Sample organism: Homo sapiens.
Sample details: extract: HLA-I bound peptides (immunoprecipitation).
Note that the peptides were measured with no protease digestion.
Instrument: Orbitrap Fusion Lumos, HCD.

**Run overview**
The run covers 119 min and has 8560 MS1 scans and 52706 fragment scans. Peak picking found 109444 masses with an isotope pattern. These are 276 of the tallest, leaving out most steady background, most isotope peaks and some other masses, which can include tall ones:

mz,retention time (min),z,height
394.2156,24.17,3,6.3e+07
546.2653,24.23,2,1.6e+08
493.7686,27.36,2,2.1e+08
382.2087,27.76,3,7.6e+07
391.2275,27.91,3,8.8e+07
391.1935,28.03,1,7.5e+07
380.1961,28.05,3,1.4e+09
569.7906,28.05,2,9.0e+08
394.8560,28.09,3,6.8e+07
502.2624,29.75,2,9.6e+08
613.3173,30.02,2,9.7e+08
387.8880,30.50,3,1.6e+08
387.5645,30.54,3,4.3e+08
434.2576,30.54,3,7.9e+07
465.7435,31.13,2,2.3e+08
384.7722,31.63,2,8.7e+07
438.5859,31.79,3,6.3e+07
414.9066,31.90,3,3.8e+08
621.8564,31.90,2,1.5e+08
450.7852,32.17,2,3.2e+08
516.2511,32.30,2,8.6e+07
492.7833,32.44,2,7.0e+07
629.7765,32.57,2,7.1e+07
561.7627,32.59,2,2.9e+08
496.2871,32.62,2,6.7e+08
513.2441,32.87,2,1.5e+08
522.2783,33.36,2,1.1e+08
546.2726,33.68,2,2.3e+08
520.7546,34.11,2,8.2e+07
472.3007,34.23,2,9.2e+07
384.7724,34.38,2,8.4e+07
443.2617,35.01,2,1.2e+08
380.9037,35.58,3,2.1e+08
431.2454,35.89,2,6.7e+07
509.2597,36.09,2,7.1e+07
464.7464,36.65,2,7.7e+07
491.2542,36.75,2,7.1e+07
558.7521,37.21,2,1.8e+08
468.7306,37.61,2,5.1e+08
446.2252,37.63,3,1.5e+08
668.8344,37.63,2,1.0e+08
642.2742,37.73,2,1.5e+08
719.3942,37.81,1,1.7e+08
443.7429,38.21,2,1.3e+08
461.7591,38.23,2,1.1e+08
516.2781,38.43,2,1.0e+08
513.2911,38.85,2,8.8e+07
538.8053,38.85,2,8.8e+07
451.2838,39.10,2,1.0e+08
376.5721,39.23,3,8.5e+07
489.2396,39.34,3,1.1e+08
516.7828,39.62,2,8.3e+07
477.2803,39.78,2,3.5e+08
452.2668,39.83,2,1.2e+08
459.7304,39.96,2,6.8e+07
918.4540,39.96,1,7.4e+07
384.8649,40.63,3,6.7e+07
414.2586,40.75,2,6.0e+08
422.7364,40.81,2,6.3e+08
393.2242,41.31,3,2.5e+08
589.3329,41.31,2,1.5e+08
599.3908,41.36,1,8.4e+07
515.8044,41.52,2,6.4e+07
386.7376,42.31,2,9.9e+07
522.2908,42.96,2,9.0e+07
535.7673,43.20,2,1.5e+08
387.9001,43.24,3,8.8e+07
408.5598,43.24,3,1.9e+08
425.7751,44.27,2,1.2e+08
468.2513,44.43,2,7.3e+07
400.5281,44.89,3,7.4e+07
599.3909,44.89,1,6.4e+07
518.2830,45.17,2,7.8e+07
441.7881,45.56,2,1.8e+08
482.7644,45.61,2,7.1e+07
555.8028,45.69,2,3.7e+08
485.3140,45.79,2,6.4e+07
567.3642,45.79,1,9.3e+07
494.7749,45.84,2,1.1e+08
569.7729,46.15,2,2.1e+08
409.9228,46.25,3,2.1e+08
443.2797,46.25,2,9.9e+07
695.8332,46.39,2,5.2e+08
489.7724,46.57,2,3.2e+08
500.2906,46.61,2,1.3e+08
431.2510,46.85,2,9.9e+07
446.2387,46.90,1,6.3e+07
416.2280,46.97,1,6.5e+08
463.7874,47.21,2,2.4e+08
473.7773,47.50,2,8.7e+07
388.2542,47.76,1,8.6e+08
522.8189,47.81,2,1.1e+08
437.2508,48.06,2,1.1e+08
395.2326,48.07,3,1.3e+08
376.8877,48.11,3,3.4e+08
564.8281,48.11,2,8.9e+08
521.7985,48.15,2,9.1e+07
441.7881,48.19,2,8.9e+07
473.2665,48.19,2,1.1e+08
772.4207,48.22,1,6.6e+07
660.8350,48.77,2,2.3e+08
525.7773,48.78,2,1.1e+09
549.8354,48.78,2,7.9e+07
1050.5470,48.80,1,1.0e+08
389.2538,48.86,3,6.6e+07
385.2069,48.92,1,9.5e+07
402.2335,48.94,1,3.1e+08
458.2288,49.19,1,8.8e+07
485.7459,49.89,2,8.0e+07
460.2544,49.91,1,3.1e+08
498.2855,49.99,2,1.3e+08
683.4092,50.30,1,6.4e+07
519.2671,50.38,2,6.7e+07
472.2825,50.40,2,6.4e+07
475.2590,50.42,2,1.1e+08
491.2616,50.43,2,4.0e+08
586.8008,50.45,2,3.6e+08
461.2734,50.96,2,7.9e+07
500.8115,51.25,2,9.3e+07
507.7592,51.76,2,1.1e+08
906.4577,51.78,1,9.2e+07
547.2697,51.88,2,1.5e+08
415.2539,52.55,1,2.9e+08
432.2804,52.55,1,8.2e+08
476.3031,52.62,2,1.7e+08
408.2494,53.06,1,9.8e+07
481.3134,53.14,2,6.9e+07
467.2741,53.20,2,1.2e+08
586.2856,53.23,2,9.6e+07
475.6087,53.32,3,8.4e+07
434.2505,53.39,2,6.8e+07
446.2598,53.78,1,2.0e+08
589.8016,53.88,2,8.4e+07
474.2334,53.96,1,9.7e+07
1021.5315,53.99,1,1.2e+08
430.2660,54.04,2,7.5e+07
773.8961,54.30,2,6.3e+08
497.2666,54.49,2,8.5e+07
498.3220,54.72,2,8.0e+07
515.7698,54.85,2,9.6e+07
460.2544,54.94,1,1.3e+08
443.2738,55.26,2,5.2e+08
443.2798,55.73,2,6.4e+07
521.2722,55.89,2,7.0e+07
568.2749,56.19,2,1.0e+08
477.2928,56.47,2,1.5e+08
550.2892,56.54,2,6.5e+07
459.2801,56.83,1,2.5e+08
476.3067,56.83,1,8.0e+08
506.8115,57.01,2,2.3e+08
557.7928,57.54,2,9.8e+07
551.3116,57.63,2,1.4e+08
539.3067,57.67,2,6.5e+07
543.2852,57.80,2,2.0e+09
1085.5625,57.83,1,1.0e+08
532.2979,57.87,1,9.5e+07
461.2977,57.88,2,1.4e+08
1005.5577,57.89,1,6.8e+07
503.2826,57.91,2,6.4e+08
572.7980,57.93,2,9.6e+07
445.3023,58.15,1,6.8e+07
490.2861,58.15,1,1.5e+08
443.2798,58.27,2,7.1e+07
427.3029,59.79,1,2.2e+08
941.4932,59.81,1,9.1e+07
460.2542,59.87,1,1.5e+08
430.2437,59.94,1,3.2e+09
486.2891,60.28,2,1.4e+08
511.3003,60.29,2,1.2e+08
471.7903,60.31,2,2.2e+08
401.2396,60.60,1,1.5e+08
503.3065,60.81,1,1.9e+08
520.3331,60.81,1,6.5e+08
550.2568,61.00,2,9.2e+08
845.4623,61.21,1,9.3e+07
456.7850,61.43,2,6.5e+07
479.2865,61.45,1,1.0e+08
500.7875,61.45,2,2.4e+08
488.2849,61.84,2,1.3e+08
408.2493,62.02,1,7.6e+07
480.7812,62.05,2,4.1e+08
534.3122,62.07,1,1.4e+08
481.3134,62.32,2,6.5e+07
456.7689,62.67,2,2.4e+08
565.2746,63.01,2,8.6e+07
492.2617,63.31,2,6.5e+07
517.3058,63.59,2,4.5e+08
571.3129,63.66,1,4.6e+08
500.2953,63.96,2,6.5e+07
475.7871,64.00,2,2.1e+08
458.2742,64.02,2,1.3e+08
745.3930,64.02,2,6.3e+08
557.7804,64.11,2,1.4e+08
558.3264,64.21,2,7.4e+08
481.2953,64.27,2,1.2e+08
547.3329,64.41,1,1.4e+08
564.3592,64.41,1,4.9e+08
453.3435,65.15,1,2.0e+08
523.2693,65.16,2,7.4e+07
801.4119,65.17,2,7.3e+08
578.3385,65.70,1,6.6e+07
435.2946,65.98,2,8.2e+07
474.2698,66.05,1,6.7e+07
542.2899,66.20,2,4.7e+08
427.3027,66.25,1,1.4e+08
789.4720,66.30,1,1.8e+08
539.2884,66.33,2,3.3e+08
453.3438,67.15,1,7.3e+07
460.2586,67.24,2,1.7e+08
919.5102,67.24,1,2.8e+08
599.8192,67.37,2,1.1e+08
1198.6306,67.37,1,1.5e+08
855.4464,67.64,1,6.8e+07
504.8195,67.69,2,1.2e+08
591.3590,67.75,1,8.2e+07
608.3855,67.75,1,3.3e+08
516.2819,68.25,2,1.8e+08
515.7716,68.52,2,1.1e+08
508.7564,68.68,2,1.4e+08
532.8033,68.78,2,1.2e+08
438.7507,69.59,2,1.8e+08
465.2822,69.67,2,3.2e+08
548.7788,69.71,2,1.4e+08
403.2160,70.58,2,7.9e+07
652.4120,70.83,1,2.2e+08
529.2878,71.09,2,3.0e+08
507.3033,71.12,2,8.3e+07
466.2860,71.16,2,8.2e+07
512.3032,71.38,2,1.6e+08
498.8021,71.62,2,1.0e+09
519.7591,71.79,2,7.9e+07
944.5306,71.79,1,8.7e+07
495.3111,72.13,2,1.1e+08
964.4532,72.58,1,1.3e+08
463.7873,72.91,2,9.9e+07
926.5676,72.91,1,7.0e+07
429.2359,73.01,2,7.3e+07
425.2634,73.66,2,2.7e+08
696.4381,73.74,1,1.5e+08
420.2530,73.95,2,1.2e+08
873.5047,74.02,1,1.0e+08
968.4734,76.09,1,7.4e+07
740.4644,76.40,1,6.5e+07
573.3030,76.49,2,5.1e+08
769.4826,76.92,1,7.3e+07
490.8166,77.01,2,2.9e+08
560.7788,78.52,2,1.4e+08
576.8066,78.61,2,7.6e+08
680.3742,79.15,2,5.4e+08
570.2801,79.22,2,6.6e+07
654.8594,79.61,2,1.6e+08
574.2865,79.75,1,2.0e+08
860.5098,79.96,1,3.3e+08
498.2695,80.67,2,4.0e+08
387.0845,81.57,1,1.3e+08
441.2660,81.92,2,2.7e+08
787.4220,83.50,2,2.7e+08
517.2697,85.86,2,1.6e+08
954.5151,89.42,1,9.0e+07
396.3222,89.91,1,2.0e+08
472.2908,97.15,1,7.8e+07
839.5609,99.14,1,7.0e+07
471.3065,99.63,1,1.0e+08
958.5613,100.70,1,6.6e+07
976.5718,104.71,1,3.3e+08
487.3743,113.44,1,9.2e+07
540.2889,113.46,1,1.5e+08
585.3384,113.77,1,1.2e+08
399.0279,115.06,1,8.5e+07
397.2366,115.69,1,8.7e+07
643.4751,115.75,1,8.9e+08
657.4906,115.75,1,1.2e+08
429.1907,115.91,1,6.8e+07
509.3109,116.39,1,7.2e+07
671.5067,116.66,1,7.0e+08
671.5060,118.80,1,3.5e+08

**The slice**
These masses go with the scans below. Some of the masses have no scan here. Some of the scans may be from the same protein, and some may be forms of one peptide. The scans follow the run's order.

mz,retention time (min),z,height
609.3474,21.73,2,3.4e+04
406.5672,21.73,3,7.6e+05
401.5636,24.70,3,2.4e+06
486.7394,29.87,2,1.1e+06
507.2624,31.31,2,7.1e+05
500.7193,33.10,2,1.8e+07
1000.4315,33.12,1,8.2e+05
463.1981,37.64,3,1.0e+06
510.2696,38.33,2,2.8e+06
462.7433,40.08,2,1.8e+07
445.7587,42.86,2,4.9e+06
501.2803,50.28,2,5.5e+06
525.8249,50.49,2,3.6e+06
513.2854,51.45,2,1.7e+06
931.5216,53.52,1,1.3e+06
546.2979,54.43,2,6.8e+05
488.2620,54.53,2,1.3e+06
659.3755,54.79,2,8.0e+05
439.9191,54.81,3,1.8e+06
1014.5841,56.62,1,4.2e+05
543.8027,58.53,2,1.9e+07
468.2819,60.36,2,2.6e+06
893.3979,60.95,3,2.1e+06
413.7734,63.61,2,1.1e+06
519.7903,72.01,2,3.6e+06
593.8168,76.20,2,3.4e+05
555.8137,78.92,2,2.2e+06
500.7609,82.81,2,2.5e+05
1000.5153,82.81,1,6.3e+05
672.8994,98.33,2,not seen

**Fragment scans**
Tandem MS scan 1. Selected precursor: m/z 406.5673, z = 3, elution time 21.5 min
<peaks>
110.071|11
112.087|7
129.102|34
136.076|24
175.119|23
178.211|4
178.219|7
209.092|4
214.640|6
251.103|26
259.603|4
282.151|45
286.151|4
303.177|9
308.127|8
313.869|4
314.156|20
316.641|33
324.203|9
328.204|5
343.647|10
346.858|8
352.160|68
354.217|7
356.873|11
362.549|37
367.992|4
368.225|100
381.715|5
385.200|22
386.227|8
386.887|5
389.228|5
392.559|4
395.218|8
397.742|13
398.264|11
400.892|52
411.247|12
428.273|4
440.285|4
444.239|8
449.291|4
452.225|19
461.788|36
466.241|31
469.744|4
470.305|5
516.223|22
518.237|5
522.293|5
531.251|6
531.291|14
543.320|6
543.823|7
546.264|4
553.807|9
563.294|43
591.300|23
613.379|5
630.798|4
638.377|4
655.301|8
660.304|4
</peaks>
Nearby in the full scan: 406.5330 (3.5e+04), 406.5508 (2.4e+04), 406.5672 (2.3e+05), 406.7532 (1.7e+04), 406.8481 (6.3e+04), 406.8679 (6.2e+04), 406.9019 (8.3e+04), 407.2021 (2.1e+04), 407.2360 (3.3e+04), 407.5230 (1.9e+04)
Sequences that fit:
#1 DYKRNLPRR: 95%
Source protein: NADH dehydrogenase [ubiquinone] 1 alpha subcomplex subunit 13 (NDUFA13, Q9P0J0)
Labelled peaks: imm. R-NH3 at 112.087, imm. Y at 136.076, y1 at 175.119, y3²⁺ at 214.640, a2 at 251.103, b4²⁺ at 282.151, y7³⁺ at 313.869, y5²⁺ at 328.204, y8³⁺ at 368.225, y6-NH3²⁺ at 397.742, p-NH3³⁺ at 400.892, y3-NH3 at 411.247, y3 at 428.273, b7²⁺ at 444.239, y7-NH3²⁺ at 461.788, y7²⁺ at 470.305, b8²⁺ at 522.293, y8-NH3²⁺ at 543.320, y8-NH3²⁺ M+1 at 543.823, b4-NH3 at 546.264, b4 at 563.294, y5-NH3 at 638.377, b5-NH3 at 660.304

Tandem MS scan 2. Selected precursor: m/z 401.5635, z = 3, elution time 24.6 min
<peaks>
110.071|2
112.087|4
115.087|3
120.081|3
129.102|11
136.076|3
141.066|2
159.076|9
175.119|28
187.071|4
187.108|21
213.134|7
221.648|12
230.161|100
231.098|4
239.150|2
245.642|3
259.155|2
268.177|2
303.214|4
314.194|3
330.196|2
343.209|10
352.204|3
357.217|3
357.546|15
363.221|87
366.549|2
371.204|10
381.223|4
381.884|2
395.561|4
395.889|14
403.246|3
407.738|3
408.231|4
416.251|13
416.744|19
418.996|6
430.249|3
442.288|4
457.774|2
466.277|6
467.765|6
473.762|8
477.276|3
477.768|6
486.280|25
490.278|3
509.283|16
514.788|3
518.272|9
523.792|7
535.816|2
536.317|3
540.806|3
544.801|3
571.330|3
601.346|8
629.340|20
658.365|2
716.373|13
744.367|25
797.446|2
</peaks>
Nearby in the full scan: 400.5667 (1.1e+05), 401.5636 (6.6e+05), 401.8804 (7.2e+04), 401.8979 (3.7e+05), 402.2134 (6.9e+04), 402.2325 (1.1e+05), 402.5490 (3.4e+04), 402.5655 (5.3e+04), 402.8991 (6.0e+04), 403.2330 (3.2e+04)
Sequences that fit:
#1 DVRFPEKRR: 99%
Source protein: Helicase MOV-10 (MOV10, Q9HCE1)
Labelled peaks: imm. R-NH3 at 112.087, imm. F at 120.081, y1 at 175.119, a2 at 187.108, y3-NH3²⁺ at 221.648, y3²⁺ at 230.161, y2-NH3 at 314.194, y7³⁺ at 330.196, y5²⁺ at 343.209, y8³⁺ at 363.221, b3 at 371.204, p-H2O³⁺ at 395.561, p-NH3³⁺ at 395.889, int. VRF at 403.246, y6-H2O²⁺ at 407.738, y6-NH3²⁺ at 408.231, y6²⁺ at 416.744, y3-NH3 at 442.288, y7-NH3²⁺ at 486.280, a4 at 490.278, b8²⁺ at 514.788, b4 at 518.272, y8-NH3²⁺ at 535.816, y8-NH3²⁺ M+1 at 536.317, y4-NH3 at 571.330, a6 at 716.373, b6 at 744.367

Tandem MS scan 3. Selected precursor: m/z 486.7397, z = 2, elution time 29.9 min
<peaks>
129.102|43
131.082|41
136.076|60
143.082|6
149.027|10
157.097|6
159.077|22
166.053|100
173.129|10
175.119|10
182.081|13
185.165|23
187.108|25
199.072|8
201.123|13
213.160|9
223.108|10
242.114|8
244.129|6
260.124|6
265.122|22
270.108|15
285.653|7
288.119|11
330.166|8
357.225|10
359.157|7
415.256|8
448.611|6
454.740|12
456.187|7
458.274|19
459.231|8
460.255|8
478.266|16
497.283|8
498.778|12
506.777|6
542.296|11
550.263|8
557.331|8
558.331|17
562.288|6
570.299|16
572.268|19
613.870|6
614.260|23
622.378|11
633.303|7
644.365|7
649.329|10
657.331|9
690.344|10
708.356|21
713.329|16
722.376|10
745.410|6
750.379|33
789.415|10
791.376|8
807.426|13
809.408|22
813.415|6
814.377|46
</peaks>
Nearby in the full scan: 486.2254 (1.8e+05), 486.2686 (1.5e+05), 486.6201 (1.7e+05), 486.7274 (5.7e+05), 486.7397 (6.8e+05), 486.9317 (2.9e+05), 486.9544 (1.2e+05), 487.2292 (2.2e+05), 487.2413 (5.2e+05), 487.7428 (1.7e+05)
Sequences that fit:
#1 YSKVTEVM[Oxidation]: 99%
Source protein: Dedicator of cytokinesis protein 9 (DOCK9, Q9BZ29)
Labelled peaks: imm. Y at 136.076, y1 at 166.053, y2-CH4SO at 201.123, a2 at 223.108, y2 at 265.122, y3-CH4SO at 330.166, p-CH4SO²⁺ at 454.740, b4-H2O at 460.255, b4 at 478.266, b5-NH3 at 562.288, b6-H2O at 690.344, b6 at 708.356, y6 at 722.376, y7-CH4SO at 745.410, b7-H2O at 789.415, b7 at 807.426, y7 at 809.408

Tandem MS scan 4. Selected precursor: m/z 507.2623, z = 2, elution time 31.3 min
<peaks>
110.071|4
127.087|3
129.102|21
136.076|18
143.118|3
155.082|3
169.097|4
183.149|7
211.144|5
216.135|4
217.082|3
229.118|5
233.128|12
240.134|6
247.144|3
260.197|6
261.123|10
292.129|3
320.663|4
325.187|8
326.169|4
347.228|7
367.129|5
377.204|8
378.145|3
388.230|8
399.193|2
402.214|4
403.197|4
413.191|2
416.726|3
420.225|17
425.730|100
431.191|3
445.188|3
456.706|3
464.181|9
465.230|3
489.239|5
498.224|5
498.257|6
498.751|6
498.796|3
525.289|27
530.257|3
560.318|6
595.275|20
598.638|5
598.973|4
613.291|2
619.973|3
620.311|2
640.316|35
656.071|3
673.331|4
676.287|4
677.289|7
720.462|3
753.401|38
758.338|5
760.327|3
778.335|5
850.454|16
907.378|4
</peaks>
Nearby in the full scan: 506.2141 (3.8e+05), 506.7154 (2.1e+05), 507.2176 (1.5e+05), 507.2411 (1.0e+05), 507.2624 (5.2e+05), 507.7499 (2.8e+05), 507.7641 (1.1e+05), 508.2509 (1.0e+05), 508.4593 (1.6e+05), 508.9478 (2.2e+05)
Sequences that fit:
#1 YPLDHARAA: 99%
Source protein: Ribosome quality control complex subunit NEMF (NEMF, O60524)
Labelled peaks: imm. H at 110.071, imm. Y at 136.076, int. PL-CO at 183.149, int. PL at 211.144, int. LD at 229.118, a2 at 233.128, b2 at 261.123, y6²⁺ at 320.663, int. PLD at 326.169, y7²⁺ at 377.204, y4 at 388.230, y8-H2O²⁺ at 416.726, y8²⁺ at 425.730, b4 at 489.239, p-H2O²⁺ at 498.257, p-NH3²⁺ at 498.751, y5 at 525.289, y6 at 640.316, y7 at 753.401, y8 at 850.454

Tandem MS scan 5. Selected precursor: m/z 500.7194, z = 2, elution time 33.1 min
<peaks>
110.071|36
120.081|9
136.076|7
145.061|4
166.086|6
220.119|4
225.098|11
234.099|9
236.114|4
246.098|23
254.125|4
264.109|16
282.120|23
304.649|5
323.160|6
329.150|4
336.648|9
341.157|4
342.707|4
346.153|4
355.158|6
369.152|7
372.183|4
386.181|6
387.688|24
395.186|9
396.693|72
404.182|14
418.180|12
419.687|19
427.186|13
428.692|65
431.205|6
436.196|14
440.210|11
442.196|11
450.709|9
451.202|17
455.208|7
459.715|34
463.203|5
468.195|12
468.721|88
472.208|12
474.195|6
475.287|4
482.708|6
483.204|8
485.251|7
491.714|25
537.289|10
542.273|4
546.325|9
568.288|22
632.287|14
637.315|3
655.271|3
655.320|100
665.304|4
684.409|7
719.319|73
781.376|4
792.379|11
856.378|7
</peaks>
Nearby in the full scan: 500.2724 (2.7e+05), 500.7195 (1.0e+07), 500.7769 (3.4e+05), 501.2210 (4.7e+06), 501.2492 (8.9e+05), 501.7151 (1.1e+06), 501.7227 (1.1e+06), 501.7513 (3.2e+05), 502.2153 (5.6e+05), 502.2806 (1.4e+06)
Sequences that fit:
#1 GSHSM[Oxidation]RYF: 99%
Source protein: HLA class I histocompatibility antigen, A alpha chain (HLA-A, P04439) (or a close relative)
Labelled peaks: imm. H at 110.071, imm. F at 120.081, imm. Y at 136.076, b2 at 145.061, y1 at 166.086, a3 at 254.125, b3-H2O at 264.109, b3 at 282.120, y2 at 329.150, b6²⁺ at 336.648, a4 at 341.157, b4 at 369.152, y6-CH4SO²⁺ at 396.693, b7²⁺ at 418.180, y6-H2O²⁺ at 419.687, y6²⁺ at 428.692, y7-CH4SO²⁺ at 440.210, y7-H2O²⁺ at 463.203, p-CH4SO²⁺ at 468.721, y7²⁺ at 472.208, y3 at 485.251, p-H2O²⁺ at 491.714, y4-CH4SO at 568.288, y4 at 632.287, y5-CH4SO at 655.320, y5 at 719.319, y6-CH4SO at 792.379, y6 at 856.378

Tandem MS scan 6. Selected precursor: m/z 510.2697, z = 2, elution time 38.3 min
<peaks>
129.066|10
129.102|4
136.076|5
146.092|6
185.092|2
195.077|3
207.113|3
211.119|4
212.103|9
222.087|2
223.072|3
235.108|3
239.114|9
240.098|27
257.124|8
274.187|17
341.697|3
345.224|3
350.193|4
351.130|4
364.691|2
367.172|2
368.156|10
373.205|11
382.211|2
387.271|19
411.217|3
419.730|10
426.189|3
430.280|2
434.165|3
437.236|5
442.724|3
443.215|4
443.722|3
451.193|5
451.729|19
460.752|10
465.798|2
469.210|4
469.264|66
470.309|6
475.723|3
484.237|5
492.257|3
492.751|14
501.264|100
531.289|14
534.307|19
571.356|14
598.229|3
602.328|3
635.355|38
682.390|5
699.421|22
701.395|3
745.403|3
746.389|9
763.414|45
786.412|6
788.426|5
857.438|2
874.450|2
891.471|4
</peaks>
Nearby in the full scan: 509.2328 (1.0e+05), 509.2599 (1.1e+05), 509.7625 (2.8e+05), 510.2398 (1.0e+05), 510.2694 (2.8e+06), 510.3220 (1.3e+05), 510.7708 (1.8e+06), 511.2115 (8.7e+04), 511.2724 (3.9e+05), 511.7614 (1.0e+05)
Sequences that fit:
#1 QQQTM[Oxidation]LRV: 99%
Source protein: Phosphofurin acidic cluster sorting protein 1 (PACS1, Q6VY07)
Labelled peaks: b2-H2O at 239.114, b2-NH3 at 240.098, b2 at 257.124, y2 at 274.187, b3-H2O at 367.172, b3-NH3 at 368.156, y6-H2O²⁺ at 373.205, y6²⁺ at 382.211, y3 at 387.271, y7-H2O²⁺ at 437.236, b7-H2O²⁺ at 442.724, b7-NH3²⁺ at 443.215, b7²⁺ at 451.729, y4-CH4SO at 470.309, p-H2O²⁺ at 501.264, y4 at 534.307, y5-CH4SO at 571.356, y5 at 635.355, y6-H2O at 745.403, y6-NH3 at 746.389, y6 at 763.414, y7-NH3 at 874.450, y7 at 891.471
Probably mixed in: ETSGIGEARV/2 at m/z 509.76, with y3 at 345.224, y5 at 531.289, y7 at 701.395, y8 at 788.426

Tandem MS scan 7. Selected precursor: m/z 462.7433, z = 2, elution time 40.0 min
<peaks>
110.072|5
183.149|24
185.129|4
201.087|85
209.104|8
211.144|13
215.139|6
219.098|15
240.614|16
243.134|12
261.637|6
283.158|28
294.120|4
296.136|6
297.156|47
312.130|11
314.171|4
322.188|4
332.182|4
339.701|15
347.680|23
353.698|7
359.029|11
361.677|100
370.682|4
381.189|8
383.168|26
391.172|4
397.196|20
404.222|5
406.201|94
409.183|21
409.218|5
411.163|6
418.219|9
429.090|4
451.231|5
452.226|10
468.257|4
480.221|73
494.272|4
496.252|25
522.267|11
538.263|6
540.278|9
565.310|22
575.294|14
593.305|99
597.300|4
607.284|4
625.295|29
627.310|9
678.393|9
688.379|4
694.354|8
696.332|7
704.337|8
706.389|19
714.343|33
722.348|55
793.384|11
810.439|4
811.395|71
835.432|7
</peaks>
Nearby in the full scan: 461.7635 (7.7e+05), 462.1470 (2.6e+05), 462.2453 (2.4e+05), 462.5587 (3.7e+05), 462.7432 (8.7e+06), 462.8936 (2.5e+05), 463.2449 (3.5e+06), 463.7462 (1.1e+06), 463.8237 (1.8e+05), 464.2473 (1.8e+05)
Sequences that fit:
#1 LPSSHALEA: 99%
Source protein: Solute carrier family 35 member F5 (SLC35F5, Q8WV83)
Labelled peaks: imm. H at 110.072, a2 at 183.149, int. AL at 185.129, y2-H2O at 201.087, int. HA at 209.104, b2 at 211.144, int. LE-CO at 215.139, y2 at 219.098, int. LE at 243.134, b5²⁺ at 261.637, int. SSH-H2O at 294.120, int. SHA at 296.136, b6²⁺ at 297.156, int. SSH at 312.130, y3-H2O at 314.171, int. HAL at 322.188, y3 at 332.182, b7²⁺ at 353.698, int. SSHA at 383.168, y8-H2O²⁺ at 397.196, y8²⁺ at 406.201, int. PSSH at 409.183, b8-H2O²⁺ at 409.218, b8²⁺ at 418.219, int. HALE at 451.231, int. PSSHA at 480.221, a5 at 494.272, b5 at 522.267, y5 at 540.278, a6 at 565.310, b6-H2O at 575.294, b6 at 593.305, y6 at 627.310, a7 at 678.393, b7-H2O at 688.379, y7-H2O at 696.332, b7 at 706.389, y7 at 714.343, y8-H2O at 793.384, y8 at 811.395, b8 at 835.432

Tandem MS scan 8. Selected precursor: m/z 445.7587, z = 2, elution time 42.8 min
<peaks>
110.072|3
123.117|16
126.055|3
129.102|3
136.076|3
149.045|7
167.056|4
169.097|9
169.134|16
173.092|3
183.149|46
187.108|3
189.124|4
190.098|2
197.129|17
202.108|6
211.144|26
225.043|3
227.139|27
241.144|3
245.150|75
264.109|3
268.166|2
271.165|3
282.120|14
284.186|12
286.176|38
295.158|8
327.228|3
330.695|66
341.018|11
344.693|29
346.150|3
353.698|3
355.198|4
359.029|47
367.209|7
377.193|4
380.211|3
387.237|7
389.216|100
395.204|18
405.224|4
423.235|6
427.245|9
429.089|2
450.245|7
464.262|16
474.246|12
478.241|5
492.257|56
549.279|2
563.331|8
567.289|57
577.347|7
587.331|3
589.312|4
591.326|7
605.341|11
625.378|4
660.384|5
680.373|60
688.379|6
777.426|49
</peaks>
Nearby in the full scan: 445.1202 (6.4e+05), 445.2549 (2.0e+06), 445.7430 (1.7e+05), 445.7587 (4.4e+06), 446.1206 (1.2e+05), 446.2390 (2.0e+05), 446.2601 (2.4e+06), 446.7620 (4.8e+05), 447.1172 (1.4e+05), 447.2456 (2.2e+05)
Sequences that fit:
#1 IPLGSHPVA: 99%
Source protein: Phosphofurin acidic cluster sorting protein 1 (PACS1, Q6VY07) (or a close relative)
Labelled peaks: imm. H at 110.072, int. PV-CO at 169.134, a2 at 183.149, y2 at 189.124, int. PV at 197.129, b2 at 211.144, int. GSH-H2O at 264.109, y3-H2O at 268.166, int. GSH at 282.120, y3 at 286.176, int. PLGS at 355.198, y8-H2O²⁺ at 380.211, y8²⁺ at 389.216, int. LGSH at 395.204, y4-H2O at 405.224, y4 at 423.235, y5-H2O at 492.257, y6-H2O at 549.279, y6 at 567.289, a6 at 577.347, b6-H2O at 587.331, int. PLGSHP at 589.312, b6 at 605.341, y7 at 680.373, y8 at 777.426

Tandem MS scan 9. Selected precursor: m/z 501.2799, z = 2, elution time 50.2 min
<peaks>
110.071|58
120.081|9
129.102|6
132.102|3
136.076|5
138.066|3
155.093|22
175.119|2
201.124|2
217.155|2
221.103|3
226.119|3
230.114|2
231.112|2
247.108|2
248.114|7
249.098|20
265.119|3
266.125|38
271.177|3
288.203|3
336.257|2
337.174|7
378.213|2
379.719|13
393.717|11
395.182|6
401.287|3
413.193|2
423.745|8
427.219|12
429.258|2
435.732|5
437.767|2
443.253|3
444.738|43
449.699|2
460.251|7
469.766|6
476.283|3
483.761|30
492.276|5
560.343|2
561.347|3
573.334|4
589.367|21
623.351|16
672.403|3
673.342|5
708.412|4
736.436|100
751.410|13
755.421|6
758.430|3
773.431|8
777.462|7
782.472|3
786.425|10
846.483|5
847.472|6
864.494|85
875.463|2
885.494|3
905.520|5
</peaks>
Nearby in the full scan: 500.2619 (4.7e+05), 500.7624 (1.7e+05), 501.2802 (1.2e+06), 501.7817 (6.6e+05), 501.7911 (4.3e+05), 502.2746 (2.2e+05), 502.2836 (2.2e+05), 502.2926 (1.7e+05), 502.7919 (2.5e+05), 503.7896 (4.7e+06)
Sequences that fit:
#1 HQFSTLRI: 99%
Source protein: A-kinase anchor protein 17A (AKAP17A, Q02040)
Labelled peaks: imm. H at 110.071, imm. F at 120.081, y1 at 132.102, b2-H2O at 248.114, b2-NH3 at 249.098, b2 at 266.125, y2-NH3 at 271.177, y2 at 288.203, b3-H2O at 395.182, y3 at 401.287, b3 at 413.193, y7-H2O²⁺ at 423.745, b7-NH3²⁺ at 427.219, b7²⁺ at 435.732, p-H2O²⁺ at 492.276, y5 at 589.367, y6 at 736.436, y7-H2O at 846.483, y7-NH3 at 847.472, y7 at 864.494

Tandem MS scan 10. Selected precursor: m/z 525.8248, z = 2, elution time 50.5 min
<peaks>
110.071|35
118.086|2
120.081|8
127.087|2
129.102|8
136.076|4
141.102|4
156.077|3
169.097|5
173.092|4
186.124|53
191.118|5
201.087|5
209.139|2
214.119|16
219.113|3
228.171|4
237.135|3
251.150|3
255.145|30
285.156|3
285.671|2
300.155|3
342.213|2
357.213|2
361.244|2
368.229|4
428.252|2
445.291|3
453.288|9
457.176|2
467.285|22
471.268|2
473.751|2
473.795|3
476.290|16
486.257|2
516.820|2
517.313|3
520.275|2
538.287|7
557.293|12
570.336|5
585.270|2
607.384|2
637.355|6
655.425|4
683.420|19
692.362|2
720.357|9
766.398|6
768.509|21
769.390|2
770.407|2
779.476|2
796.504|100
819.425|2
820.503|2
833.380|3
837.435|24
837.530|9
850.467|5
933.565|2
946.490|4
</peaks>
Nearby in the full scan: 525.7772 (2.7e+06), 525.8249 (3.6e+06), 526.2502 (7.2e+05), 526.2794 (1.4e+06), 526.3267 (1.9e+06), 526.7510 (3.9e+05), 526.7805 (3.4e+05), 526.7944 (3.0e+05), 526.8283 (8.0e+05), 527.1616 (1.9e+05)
Sequences that fit:
#1 NVTRVIIHV: 99%
Source protein: Dedicator of cytokinesis protein 9 (DOCK9, Q9BZ29)
Labelled peaks: imm. H at 110.071, y1 at 118.086, a2 at 186.124, b2 at 214.119, y2-H2O at 237.135, int. IH at 251.150, y2 at 255.145, b5²⁺ at 285.671, b6²⁺ at 342.213, y3 at 368.229, b8²⁺ at 467.285, b4 at 471.268, p-H2O²⁺ at 516.820, p-NH3²⁺ at 517.313, b5 at 570.336, a6 at 655.425, b6 at 683.420, a7 at 768.509, b7-NH3 at 779.476, b7 at 796.504, y7-NH3 at 820.503, y7 at 837.530, b8 at 933.565
Probably mixed in: NVAEVKEYV/2 at m/z 525.78, with b3 at 285.156, y4 at 538.287, y5 at 637.355, y6 at 766.398, b7 at 770.407, y7 at 837.435

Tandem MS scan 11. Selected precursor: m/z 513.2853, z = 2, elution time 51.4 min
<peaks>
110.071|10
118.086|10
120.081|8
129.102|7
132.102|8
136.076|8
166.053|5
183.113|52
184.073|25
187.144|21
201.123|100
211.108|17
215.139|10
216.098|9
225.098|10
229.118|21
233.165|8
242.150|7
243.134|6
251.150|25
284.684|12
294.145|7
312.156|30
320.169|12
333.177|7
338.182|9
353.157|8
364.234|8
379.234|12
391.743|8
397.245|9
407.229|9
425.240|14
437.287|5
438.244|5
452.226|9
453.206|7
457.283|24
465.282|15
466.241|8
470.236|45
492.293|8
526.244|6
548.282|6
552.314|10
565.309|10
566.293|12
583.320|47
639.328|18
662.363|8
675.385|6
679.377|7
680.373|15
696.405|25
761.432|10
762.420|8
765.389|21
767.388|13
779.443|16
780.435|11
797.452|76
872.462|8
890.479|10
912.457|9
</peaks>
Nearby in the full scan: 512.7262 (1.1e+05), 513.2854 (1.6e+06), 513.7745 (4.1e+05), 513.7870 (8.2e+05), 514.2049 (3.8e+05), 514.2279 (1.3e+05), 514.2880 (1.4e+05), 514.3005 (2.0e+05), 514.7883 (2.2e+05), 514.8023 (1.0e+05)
Sequences that fit:
#1 EVTLIHSQV: 99%
Source protein: Ferroptosis suppressor protein 1 (AIFM2, Q9BRQ8)
Labelled peaks: imm. H at 110.071, y1 at 118.086, int. TL-CO at 187.144, a2 at 201.123, b2-H2O at 211.108, int. TL at 215.139, int. SQ at 216.098, int. HS at 225.098, b2 at 229.118, int. IH at 251.150, b3-H2O at 312.156, int. IHS-H2O at 320.169, y3 at 333.177, int. IHS at 338.182, int. HSQ at 353.157, int. LIH at 364.234, b4-H2O at 425.240, y4-H2O at 452.226, y4-NH3 at 453.206, int. TLIH at 465.282, int. IHSQ at 466.241, y4 at 470.236, y5-H2O at 565.309, y5-NH3 at 566.293, y5 at 583.320, b6-H2O at 675.385, y6-NH3 at 679.377, y6 at 696.405, b7-H2O at 762.420, y7-H2O at 779.443, y7 at 797.452, b8-H2O at 890.479

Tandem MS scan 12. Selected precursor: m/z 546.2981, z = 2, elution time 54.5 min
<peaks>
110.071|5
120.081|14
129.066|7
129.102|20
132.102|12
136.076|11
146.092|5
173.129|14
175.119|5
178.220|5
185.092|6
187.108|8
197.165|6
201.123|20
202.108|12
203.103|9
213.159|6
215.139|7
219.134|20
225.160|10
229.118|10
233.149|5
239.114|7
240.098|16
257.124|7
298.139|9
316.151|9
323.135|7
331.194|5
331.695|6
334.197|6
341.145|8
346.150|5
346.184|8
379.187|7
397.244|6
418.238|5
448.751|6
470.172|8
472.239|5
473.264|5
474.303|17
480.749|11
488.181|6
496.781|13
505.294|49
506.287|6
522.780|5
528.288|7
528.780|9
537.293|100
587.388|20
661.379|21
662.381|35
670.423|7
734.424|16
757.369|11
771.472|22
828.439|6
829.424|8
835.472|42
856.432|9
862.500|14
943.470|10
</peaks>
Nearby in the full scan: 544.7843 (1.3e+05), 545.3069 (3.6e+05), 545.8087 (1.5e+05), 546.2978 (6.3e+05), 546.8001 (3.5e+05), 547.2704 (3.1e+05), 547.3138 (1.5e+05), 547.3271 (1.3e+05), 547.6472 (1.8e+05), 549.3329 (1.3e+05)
Sequences that fit:
#1 QQTM[Oxidation]LRVSI: 99%
Source protein: Phosphofurin acidic cluster sorting protein 1 (PACS1, Q6VY07)
Labelled peaks: y1 at 132.102, int. VS at 187.108, y2-H2O at 201.123, y2 at 219.134, b2-H2O at 239.114, b2-NH3 at 240.098, b2 at 257.124, b3-NH3 at 341.145, b6-NH3²⁺ at 379.187, y7²⁺ at 418.238, b8-NH3²⁺ at 472.239, y8-H2O²⁺ at 473.264, y4 at 474.303, b8²⁺ at 480.749, b4-NH3 at 488.181, p-H2O²⁺ at 537.293, y5 at 587.388, y6-CH4SO at 670.423, y6 at 734.424, b6-NH3 at 757.369, y7-CH4SO at 771.472, y7 at 835.472, b7-NH3 at 856.432, b8-NH3 at 943.470

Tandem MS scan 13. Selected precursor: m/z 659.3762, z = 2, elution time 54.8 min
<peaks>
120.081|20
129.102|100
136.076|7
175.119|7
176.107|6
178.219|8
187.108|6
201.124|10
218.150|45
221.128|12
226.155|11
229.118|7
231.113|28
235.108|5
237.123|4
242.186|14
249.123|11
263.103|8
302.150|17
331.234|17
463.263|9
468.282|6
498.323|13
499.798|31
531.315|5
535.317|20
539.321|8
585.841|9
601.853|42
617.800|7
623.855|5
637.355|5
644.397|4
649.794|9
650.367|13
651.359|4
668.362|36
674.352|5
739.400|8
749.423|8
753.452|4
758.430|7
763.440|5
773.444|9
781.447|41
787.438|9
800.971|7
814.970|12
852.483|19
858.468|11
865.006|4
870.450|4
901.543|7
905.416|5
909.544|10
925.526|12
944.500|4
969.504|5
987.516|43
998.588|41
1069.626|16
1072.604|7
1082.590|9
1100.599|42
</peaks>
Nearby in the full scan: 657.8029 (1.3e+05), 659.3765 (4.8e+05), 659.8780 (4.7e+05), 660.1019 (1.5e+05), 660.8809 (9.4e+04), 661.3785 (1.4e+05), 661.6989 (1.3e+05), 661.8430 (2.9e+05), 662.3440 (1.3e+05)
Sequences that fit:
#1 FTAPKEIAEIKA: 99%
Source protein: Helicase MOV-10 (MOV10, Q9HCE1)
Labelled peaks: imm. F at 120.081, y2-NH3 at 201.124, y2 at 218.150, a2 at 221.128, int. PK at 226.155, b2-H2O at 231.113, int. IK at 242.186, b2 at 249.123, b3-H2O at 302.150, y3 at 331.234, int. PKEI at 468.282, y9²⁺ at 499.798, y5 at 531.315, y10²⁺ at 535.317, int. PKEIA at 539.321, y11²⁺ at 585.841, y6 at 644.397, p-H2O²⁺ at 650.367, int. PKEIAE at 668.362, b6 at 674.352, y7 at 773.444, b7 at 787.438, b8 at 858.468, y8 at 901.543, b9-H2O at 969.504, b9 at 987.516, y9 at 998.588, y10 at 1069.626, a10 at 1072.604, b10-H2O at 1082.590, b10 at 1100.599

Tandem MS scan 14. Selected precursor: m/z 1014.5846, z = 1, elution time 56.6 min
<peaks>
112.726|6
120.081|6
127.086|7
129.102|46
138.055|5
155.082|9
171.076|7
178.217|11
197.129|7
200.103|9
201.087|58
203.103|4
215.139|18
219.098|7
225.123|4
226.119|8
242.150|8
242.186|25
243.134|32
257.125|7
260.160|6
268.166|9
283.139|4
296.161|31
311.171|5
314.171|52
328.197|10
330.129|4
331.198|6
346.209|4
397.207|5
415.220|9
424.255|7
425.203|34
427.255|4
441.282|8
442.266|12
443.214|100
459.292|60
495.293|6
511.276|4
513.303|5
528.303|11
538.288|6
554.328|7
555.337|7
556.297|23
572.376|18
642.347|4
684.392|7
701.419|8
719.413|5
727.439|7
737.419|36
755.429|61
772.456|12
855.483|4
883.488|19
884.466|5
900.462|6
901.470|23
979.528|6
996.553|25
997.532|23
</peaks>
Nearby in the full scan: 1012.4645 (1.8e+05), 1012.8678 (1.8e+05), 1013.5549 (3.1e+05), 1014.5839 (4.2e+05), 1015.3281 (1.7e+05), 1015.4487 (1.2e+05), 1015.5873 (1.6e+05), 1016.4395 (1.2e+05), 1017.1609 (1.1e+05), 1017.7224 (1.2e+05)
Sequences that fit:
#1 EIAEIKAQL: 99%
Source protein: Helicase MOV-10 (MOV10, Q9HCE1)
Labelled peaks: int. AQ at 200.103, int. AE at 201.087, a2 at 215.139, y2-H2O at 242.150, int. IK at 242.186, b2 at 243.134, y2 at 260.160, b3 at 314.171, int. KAQ at 328.197, y3 at 331.198, a4 at 415.220, b4-H2O at 425.203, int. IAEI at 427.255, y4-H2O at 441.282, y4-NH3 at 442.266, b4 at 443.214, y4 at 459.292, a5 at 528.303, b5-H2O at 538.288, b5 at 556.297, y5 at 572.376, b6 at 684.392, y6 at 701.419, a7 at 727.439, b7-H2O at 737.419, b7 at 755.429, y7 at 772.456, b8 at 883.488

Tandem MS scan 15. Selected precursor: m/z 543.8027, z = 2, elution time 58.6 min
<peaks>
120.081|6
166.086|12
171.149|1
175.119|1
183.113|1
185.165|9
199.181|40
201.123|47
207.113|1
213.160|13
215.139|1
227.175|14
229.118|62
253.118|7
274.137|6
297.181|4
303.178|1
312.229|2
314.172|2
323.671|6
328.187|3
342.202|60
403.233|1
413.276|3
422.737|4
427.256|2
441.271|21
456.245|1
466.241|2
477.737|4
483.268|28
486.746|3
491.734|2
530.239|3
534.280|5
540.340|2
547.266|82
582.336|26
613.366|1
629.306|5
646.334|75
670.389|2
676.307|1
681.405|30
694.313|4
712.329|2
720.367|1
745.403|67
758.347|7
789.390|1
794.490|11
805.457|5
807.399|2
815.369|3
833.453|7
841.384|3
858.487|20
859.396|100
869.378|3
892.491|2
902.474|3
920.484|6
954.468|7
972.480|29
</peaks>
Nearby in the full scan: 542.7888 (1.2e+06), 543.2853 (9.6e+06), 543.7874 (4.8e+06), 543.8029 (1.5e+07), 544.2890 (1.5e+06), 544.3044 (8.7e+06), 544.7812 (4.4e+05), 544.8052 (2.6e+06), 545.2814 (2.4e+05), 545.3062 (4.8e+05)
Sequences that fit:
#1 DLLVVPM[Oxidation]QR: 99%
Source protein: Guanine nucleotide exchange factor VAV3 (VAV3, Q9UKW4) (or a close relative)
Labelled peaks: y1 at 175.119, int. LV-CO at 185.165, int. LL-CO at 199.181, a2 at 201.123, int. LV at 213.160, int. LL at 227.175, b2 at 229.118, y4²⁺ at 274.137, y2 at 303.178, int. LVV at 312.229, y5²⁺ at 323.671, b3 at 342.202, a4 at 413.276, b4 at 441.271, y4-CH4SO at 483.268, y4-NH3 at 530.239, b5 at 540.340, y4 at 547.266, y5-CH4SO at 582.336, y5-NH3 at 629.306, y5 at 646.334, y6-CH4SO at 681.405, y6 at 745.403, y7-CH4SO at 794.490, y7 at 858.487

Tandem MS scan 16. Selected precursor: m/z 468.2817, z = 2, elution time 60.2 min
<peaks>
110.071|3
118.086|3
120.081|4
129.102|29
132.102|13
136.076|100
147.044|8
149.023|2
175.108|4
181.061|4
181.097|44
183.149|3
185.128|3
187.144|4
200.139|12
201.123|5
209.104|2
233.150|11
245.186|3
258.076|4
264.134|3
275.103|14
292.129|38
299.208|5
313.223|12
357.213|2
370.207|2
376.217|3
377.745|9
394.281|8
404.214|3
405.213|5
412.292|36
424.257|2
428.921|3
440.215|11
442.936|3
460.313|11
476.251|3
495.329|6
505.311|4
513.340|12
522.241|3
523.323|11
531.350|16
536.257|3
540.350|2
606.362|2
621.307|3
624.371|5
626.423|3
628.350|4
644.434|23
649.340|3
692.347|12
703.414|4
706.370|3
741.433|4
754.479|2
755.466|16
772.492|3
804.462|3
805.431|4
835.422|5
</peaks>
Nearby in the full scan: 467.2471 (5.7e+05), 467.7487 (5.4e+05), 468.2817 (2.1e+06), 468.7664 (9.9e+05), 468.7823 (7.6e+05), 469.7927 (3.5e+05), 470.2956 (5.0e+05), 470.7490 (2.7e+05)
Sequences that fit:
#1 YQLAKVTI: 99%
Source protein: Nitric oxide synthase 3 (NOS3, P29474)
Labelled peaks: y1 at 132.102, imm. Y at 136.076, int. LA at 185.128, int. AK at 200.139, int. VT at 201.123, y2 at 233.150, a2 at 264.134, b2-NH3 at 275.103, b2 at 292.129, int. AKV at 299.208, int. LAK at 313.223, y7-H2O²⁺ at 377.745, b3 at 405.213, int. LAKV at 412.292, y4 at 460.313, b4 at 476.251, y5-H2O at 513.340, y5 at 531.350, y6-H2O at 626.423, y6 at 644.434, b6 at 703.414, y7-H2O at 754.479, y7-NH3 at 755.466, y7 at 772.492, b7 at 804.462

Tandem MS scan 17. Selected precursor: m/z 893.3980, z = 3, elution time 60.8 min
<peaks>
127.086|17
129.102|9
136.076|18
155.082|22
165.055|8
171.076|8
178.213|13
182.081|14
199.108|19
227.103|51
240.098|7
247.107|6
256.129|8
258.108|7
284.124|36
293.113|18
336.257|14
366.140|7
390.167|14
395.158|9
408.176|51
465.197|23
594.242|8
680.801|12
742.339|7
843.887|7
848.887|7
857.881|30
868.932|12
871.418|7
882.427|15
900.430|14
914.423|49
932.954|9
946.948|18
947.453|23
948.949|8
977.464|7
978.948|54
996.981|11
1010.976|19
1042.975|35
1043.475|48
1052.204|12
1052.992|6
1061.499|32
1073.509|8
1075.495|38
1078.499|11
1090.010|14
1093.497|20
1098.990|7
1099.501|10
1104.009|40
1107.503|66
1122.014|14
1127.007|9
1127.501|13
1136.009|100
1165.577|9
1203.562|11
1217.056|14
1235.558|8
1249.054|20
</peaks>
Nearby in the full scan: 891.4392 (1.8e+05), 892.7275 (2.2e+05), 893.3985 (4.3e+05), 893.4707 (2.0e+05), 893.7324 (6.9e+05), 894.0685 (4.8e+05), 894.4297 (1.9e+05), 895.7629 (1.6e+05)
Sequences that fit:
#1 DSDAASQRM[Oxidation]EPRAPWIEQEGPEY: 90%
Source protein: HLA class I histocompatibility antigen, A alpha chain (HLA-A, P04439)
Labelled peaks: int. GP-CO at 127.086, imm. Y at 136.076, int. GP at 155.082, y1 at 182.081, int. EP-CO at 199.108, int. EP at 227.103, int. EQ-H2O at 240.098, int. EQ at 258.108, int. EGP at 284.124, y2-H2O at 293.113, y3-H2O at 390.167, y3 at 408.176, y4 at 465.197, y5 at 594.242, b12²⁺ at 680.801, b15²⁺ at 857.881, b16²⁺ at 914.423, b17²⁺ at 978.948, b18²⁺ at 1042.975, b18²⁺ M+1 at 1043.475, b19-NH3²⁺ at 1098.990, b19²⁺ at 1107.503, b20-H2O²⁺ at 1127.007, b20-NH3²⁺ at 1127.501, b20²⁺ at 1136.009, b22²⁺ at 1249.054

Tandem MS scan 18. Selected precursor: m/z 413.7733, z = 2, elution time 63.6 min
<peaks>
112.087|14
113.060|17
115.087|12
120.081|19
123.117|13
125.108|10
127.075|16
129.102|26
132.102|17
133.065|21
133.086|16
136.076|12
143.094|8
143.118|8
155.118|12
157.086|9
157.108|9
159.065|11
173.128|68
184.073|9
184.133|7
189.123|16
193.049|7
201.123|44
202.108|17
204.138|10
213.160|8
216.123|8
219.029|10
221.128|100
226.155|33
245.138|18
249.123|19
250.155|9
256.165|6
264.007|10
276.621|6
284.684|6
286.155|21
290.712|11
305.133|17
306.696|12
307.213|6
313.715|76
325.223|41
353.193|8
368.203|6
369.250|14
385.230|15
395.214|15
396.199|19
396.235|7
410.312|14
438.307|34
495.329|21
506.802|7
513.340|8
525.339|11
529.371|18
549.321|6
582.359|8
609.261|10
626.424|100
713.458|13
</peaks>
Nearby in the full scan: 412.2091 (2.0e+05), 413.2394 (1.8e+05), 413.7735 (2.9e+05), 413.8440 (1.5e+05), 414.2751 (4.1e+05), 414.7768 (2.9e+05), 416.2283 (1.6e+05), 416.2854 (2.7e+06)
Sequences that fit:
#1 LSPKVLGI: 75%
#2 SIPVKGII: 20%
The fragments do not clearly separate these candidates.
Source protein: Guanine nucleotide exchange factor VAV3 (VAV3, Q9UKW4), if the peptide is right
Labelled peaks (first sequence): y1 at 132.102, a2 at 173.128, y2 at 189.123, b2 at 201.123, y6²⁺ at 313.715, int. PKV at 325.223, int. PKVL at 438.307, int. PKVLG at 495.329, b5 at 525.339, y5 at 529.371, y6 at 626.424, y7 at 713.458

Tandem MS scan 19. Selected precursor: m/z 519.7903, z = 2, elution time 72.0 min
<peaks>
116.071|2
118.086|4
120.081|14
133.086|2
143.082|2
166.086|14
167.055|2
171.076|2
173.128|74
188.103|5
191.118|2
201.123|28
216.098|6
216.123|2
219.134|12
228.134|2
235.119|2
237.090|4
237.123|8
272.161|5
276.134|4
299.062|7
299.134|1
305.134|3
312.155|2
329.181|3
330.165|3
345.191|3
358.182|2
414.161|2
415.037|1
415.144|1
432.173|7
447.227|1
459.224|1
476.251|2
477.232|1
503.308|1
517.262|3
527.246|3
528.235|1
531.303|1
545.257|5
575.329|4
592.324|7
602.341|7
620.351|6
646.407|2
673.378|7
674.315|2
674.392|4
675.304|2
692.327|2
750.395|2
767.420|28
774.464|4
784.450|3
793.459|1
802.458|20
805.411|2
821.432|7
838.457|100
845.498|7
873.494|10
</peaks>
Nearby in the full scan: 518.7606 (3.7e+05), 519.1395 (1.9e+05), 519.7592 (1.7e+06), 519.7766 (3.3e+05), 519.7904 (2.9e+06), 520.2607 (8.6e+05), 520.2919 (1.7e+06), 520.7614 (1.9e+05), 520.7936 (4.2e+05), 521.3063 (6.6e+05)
Sequences that fit:
#1 SLAFRVQAF: 99%
Source protein: Glycosylated lysosomal membrane protein (GLMP, Q8WWB7)
Labelled peaks: imm. F at 120.081, y1 at 166.086, a2 at 173.128, b2 at 201.123, int. VQ at 228.134, y2 at 237.123, b3 at 272.161, y4-NH3 at 447.227, int. FRVQ at 531.303, b5 at 575.329, y5 at 620.351, a6 at 646.407, b6 at 674.392, y6-NH3 at 750.395, y6 at 767.420, a7 at 774.464, b7-H2O at 784.450, b7 at 802.458, y7-NH3 at 821.432, y7 at 838.457, a8 at 845.498, b8 at 873.494

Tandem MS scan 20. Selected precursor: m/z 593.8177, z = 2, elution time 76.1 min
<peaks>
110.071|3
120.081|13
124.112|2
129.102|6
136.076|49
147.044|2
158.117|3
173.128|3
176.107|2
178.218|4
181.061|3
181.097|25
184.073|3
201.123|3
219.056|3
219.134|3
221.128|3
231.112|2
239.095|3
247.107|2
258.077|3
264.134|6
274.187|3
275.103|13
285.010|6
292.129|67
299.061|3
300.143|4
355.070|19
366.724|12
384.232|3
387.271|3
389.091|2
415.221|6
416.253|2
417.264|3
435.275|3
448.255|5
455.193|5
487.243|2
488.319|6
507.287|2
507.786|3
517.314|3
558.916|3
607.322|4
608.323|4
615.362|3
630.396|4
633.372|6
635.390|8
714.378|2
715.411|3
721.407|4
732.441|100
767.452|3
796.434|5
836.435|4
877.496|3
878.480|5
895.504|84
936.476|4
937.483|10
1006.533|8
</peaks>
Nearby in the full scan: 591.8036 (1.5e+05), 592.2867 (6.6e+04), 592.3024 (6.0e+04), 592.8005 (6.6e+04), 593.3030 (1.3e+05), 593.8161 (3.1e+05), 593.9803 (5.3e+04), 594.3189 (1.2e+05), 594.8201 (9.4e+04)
Sequences that fit:
#1 YQYPFTLRV: 99%
Source protein: Ubiquitin carboxyl-terminal hydrolase 6 (USP6, P35125) (or a close relative)
Labelled peaks: imm. F at 120.081, imm. Y at 136.076, a2 at 264.134, y2 at 274.187, b2-NH3 at 275.103, b2 at 292.129, y6²⁺ at 366.724, y3 at 387.271, y7²⁺ at 448.255, b3 at 455.193, y4 at 488.319, int. PFTLR at 615.362, y5 at 635.390, y6-NH3 at 715.411, y6 at 732.441, y7-H2O at 877.496, y7-NH3 at 878.480, y7 at 895.504, y8-NH3 at 1006.533

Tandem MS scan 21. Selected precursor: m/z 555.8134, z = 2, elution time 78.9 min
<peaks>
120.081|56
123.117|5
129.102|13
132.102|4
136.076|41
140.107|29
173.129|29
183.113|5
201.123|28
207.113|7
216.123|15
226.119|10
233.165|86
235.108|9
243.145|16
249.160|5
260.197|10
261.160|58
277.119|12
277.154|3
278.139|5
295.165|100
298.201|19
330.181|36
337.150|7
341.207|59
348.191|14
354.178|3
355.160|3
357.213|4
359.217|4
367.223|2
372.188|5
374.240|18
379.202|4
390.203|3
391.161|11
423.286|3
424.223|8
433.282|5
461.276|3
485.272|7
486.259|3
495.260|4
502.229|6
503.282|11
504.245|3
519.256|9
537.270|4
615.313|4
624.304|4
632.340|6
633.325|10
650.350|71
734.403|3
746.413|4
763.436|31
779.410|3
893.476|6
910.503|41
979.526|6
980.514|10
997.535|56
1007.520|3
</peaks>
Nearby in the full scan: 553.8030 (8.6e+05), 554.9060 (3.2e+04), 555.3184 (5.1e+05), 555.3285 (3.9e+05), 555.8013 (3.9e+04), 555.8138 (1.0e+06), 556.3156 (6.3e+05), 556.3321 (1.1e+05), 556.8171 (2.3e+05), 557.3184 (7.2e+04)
Sequences that fit:
#1 ISFIFENKI: 99%
Source protein: Myotubularin-related protein 13 (SBF2, Q86WG5)
Labelled peaks: imm. F at 120.081, y1 at 132.102, a2 at 173.129, b2-H2O at 183.113, b2 at 201.123, int. SF-CO at 207.113, int. FI-CO at 233.165, int. SF at 235.108, int. NK at 243.145, y2 at 260.197, int. FI at 261.160, int. FE at 277.119, b3-H2O at 330.181, b3 at 348.191, int. ENK-H2O at 354.178, y3-NH3 at 357.213, int. ENK at 372.188, y3 at 374.240, int. IFE at 390.203, int. FEN at 391.161, a4 at 433.282, b4 at 461.276, y4-H2O at 485.272, y4-NH3 at 486.259, int. SFIF at 495.260, y4 at 503.282, int. IFEN at 504.245, int. FENK at 519.256, int. FIFE at 537.270, y5-H2O at 632.340, y5-NH3 at 633.325, y5 at 650.350, y6-NH3 at 746.413, y6 at 763.436, y7-NH3 at 893.476, y7 at 910.503, b8 at 979.526, y8-NH3 at 980.514, y8 at 997.535

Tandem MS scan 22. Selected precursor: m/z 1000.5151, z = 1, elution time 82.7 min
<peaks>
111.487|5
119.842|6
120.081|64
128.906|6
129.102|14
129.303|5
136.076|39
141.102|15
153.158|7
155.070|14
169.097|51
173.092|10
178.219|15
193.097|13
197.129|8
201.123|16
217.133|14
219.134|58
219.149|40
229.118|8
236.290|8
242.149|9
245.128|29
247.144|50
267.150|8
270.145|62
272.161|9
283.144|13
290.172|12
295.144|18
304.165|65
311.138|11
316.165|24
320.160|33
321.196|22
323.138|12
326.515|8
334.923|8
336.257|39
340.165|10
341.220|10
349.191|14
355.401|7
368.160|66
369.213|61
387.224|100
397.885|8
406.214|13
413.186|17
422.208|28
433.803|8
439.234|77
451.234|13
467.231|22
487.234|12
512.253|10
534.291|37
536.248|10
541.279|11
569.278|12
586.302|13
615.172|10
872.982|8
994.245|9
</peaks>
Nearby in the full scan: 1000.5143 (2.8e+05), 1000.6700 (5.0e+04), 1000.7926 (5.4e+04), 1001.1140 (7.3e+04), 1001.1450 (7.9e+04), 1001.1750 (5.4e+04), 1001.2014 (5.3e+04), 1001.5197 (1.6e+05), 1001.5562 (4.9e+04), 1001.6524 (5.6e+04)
Sequences that fit:
#1 FVGYFPATV: 99%
Source protein: Helicase MOV-10 (MOV10, Q9HCE1)
Labelled peaks: imm. F at 120.081, imm. Y at 136.076, y2-H2O at 201.123, y2 at 219.134, a2 at 219.149, b2 at 247.144, int. PAT at 270.145, y3-H2O at 272.161, y3 at 290.172, b3 at 304.165, int. FPA at 316.165, int. VGY at 320.160, int. GYF at 368.160, y4-H2O at 369.213, y4 at 387.224, a4 at 439.234, b4 at 467.231, y5 at 534.291

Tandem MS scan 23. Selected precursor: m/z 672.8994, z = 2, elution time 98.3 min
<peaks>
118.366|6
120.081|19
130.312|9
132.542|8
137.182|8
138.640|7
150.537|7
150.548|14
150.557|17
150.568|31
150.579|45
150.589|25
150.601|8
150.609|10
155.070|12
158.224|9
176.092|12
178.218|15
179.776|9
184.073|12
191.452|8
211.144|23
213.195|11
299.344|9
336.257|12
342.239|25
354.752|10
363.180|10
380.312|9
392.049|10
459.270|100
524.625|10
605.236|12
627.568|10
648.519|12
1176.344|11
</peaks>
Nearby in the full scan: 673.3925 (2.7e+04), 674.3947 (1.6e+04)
Sequences that fit: unknown

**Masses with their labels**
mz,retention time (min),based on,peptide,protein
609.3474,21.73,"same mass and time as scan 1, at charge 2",DYKRNLPRR,NDUFA13
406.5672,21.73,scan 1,DYKRNLPRR,NDUFA13
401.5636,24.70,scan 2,DVRFPEKRR,MOV10
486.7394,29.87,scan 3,YSKVTEVM[Oxidation],DOCK9
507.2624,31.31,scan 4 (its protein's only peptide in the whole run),YPLDHARAA,NEMF (rests on one peptide)
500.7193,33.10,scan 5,GSHSM[Oxidation]RYF,HLA-A (or a close relative)
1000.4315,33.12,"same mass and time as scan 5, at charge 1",GSHSM[Oxidation]RYF,HLA-A (or a close relative)
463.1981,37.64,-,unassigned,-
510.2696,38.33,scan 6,QQQTM[Oxidation]LRV,PACS1
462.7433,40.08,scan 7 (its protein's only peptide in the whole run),LPSSHALEA,SLC35F5 (rests on one peptide)
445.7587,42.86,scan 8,IPLGSHPVA,PACS1 (or a close relative)
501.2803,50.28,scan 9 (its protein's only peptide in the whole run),HQFSTLRI,AKAP17A (rests on one peptide)
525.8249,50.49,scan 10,NVTRVIIHV,DOCK9
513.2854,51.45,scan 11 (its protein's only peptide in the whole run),EVTLIHSQV,AIFM2 (rests on one peptide)
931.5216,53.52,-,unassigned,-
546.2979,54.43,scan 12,QQTM[Oxidation]LRVSI,PACS1
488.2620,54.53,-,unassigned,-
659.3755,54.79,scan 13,FTAPKEIAEIKA,MOV10
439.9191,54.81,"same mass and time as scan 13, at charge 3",FTAPKEIAEIKA,MOV10
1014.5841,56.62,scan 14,EIAEIKAQL,MOV10
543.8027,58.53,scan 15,DLLVVPM[Oxidation]QR,VAV3 (or a close relative)
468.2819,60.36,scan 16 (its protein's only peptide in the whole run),YQLAKVTI,NOS3 (rests on one peptide)
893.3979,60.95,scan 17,DSDAASQRM[Oxidation]EPRAPWIEQEGPEY,HLA-A
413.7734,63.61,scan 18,LSPKVLGI (uncertain),"VAV3, if the peptide is right"
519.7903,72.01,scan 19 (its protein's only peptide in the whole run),SLAFRVQAF,GLMP (rests on one peptide)
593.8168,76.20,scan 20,YQYPFTLRV,USP6 (or a close relative)
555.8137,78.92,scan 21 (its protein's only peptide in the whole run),ISFIFENKI,SBF2 (rests on one peptide)
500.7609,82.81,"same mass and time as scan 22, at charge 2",FVGYFPATV,MOV10
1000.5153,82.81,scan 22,FVGYFPATV,MOV10
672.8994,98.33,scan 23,unassigned,-

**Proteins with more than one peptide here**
- Scans 2, 13, 14 and 22: 4 peptides of Helicase MOV-10 (MOV10, Q9HCE1). These scans cover residues 84-92, 206-214 and 314-327 of its 1003 residues.
- Scans 3 and 10: 2 peptides of Dedicator of cytokinesis protein 9 (DOCK9, Q9BZ29). These scans cover residues 890-898 and 1765-1772 of its 2069 residues.
- Scans 5 and 17: 2 peptides of HLA class I histocompatibility antigen, A alpha chain (HLA-A, P04439). These scans cover residues 25-32 and 61-83 of its 365 residues. 1 of the peptides could also come from a close relative.
- Scans 6, 8 and 12: 3 peptides of Phosphofurin acidic cluster sorting protein 1 (PACS1, Q6VY07). These scans cover residues 662-670 and 919-928 of its 963 residues. 1 of the peptides could also come from a close relative.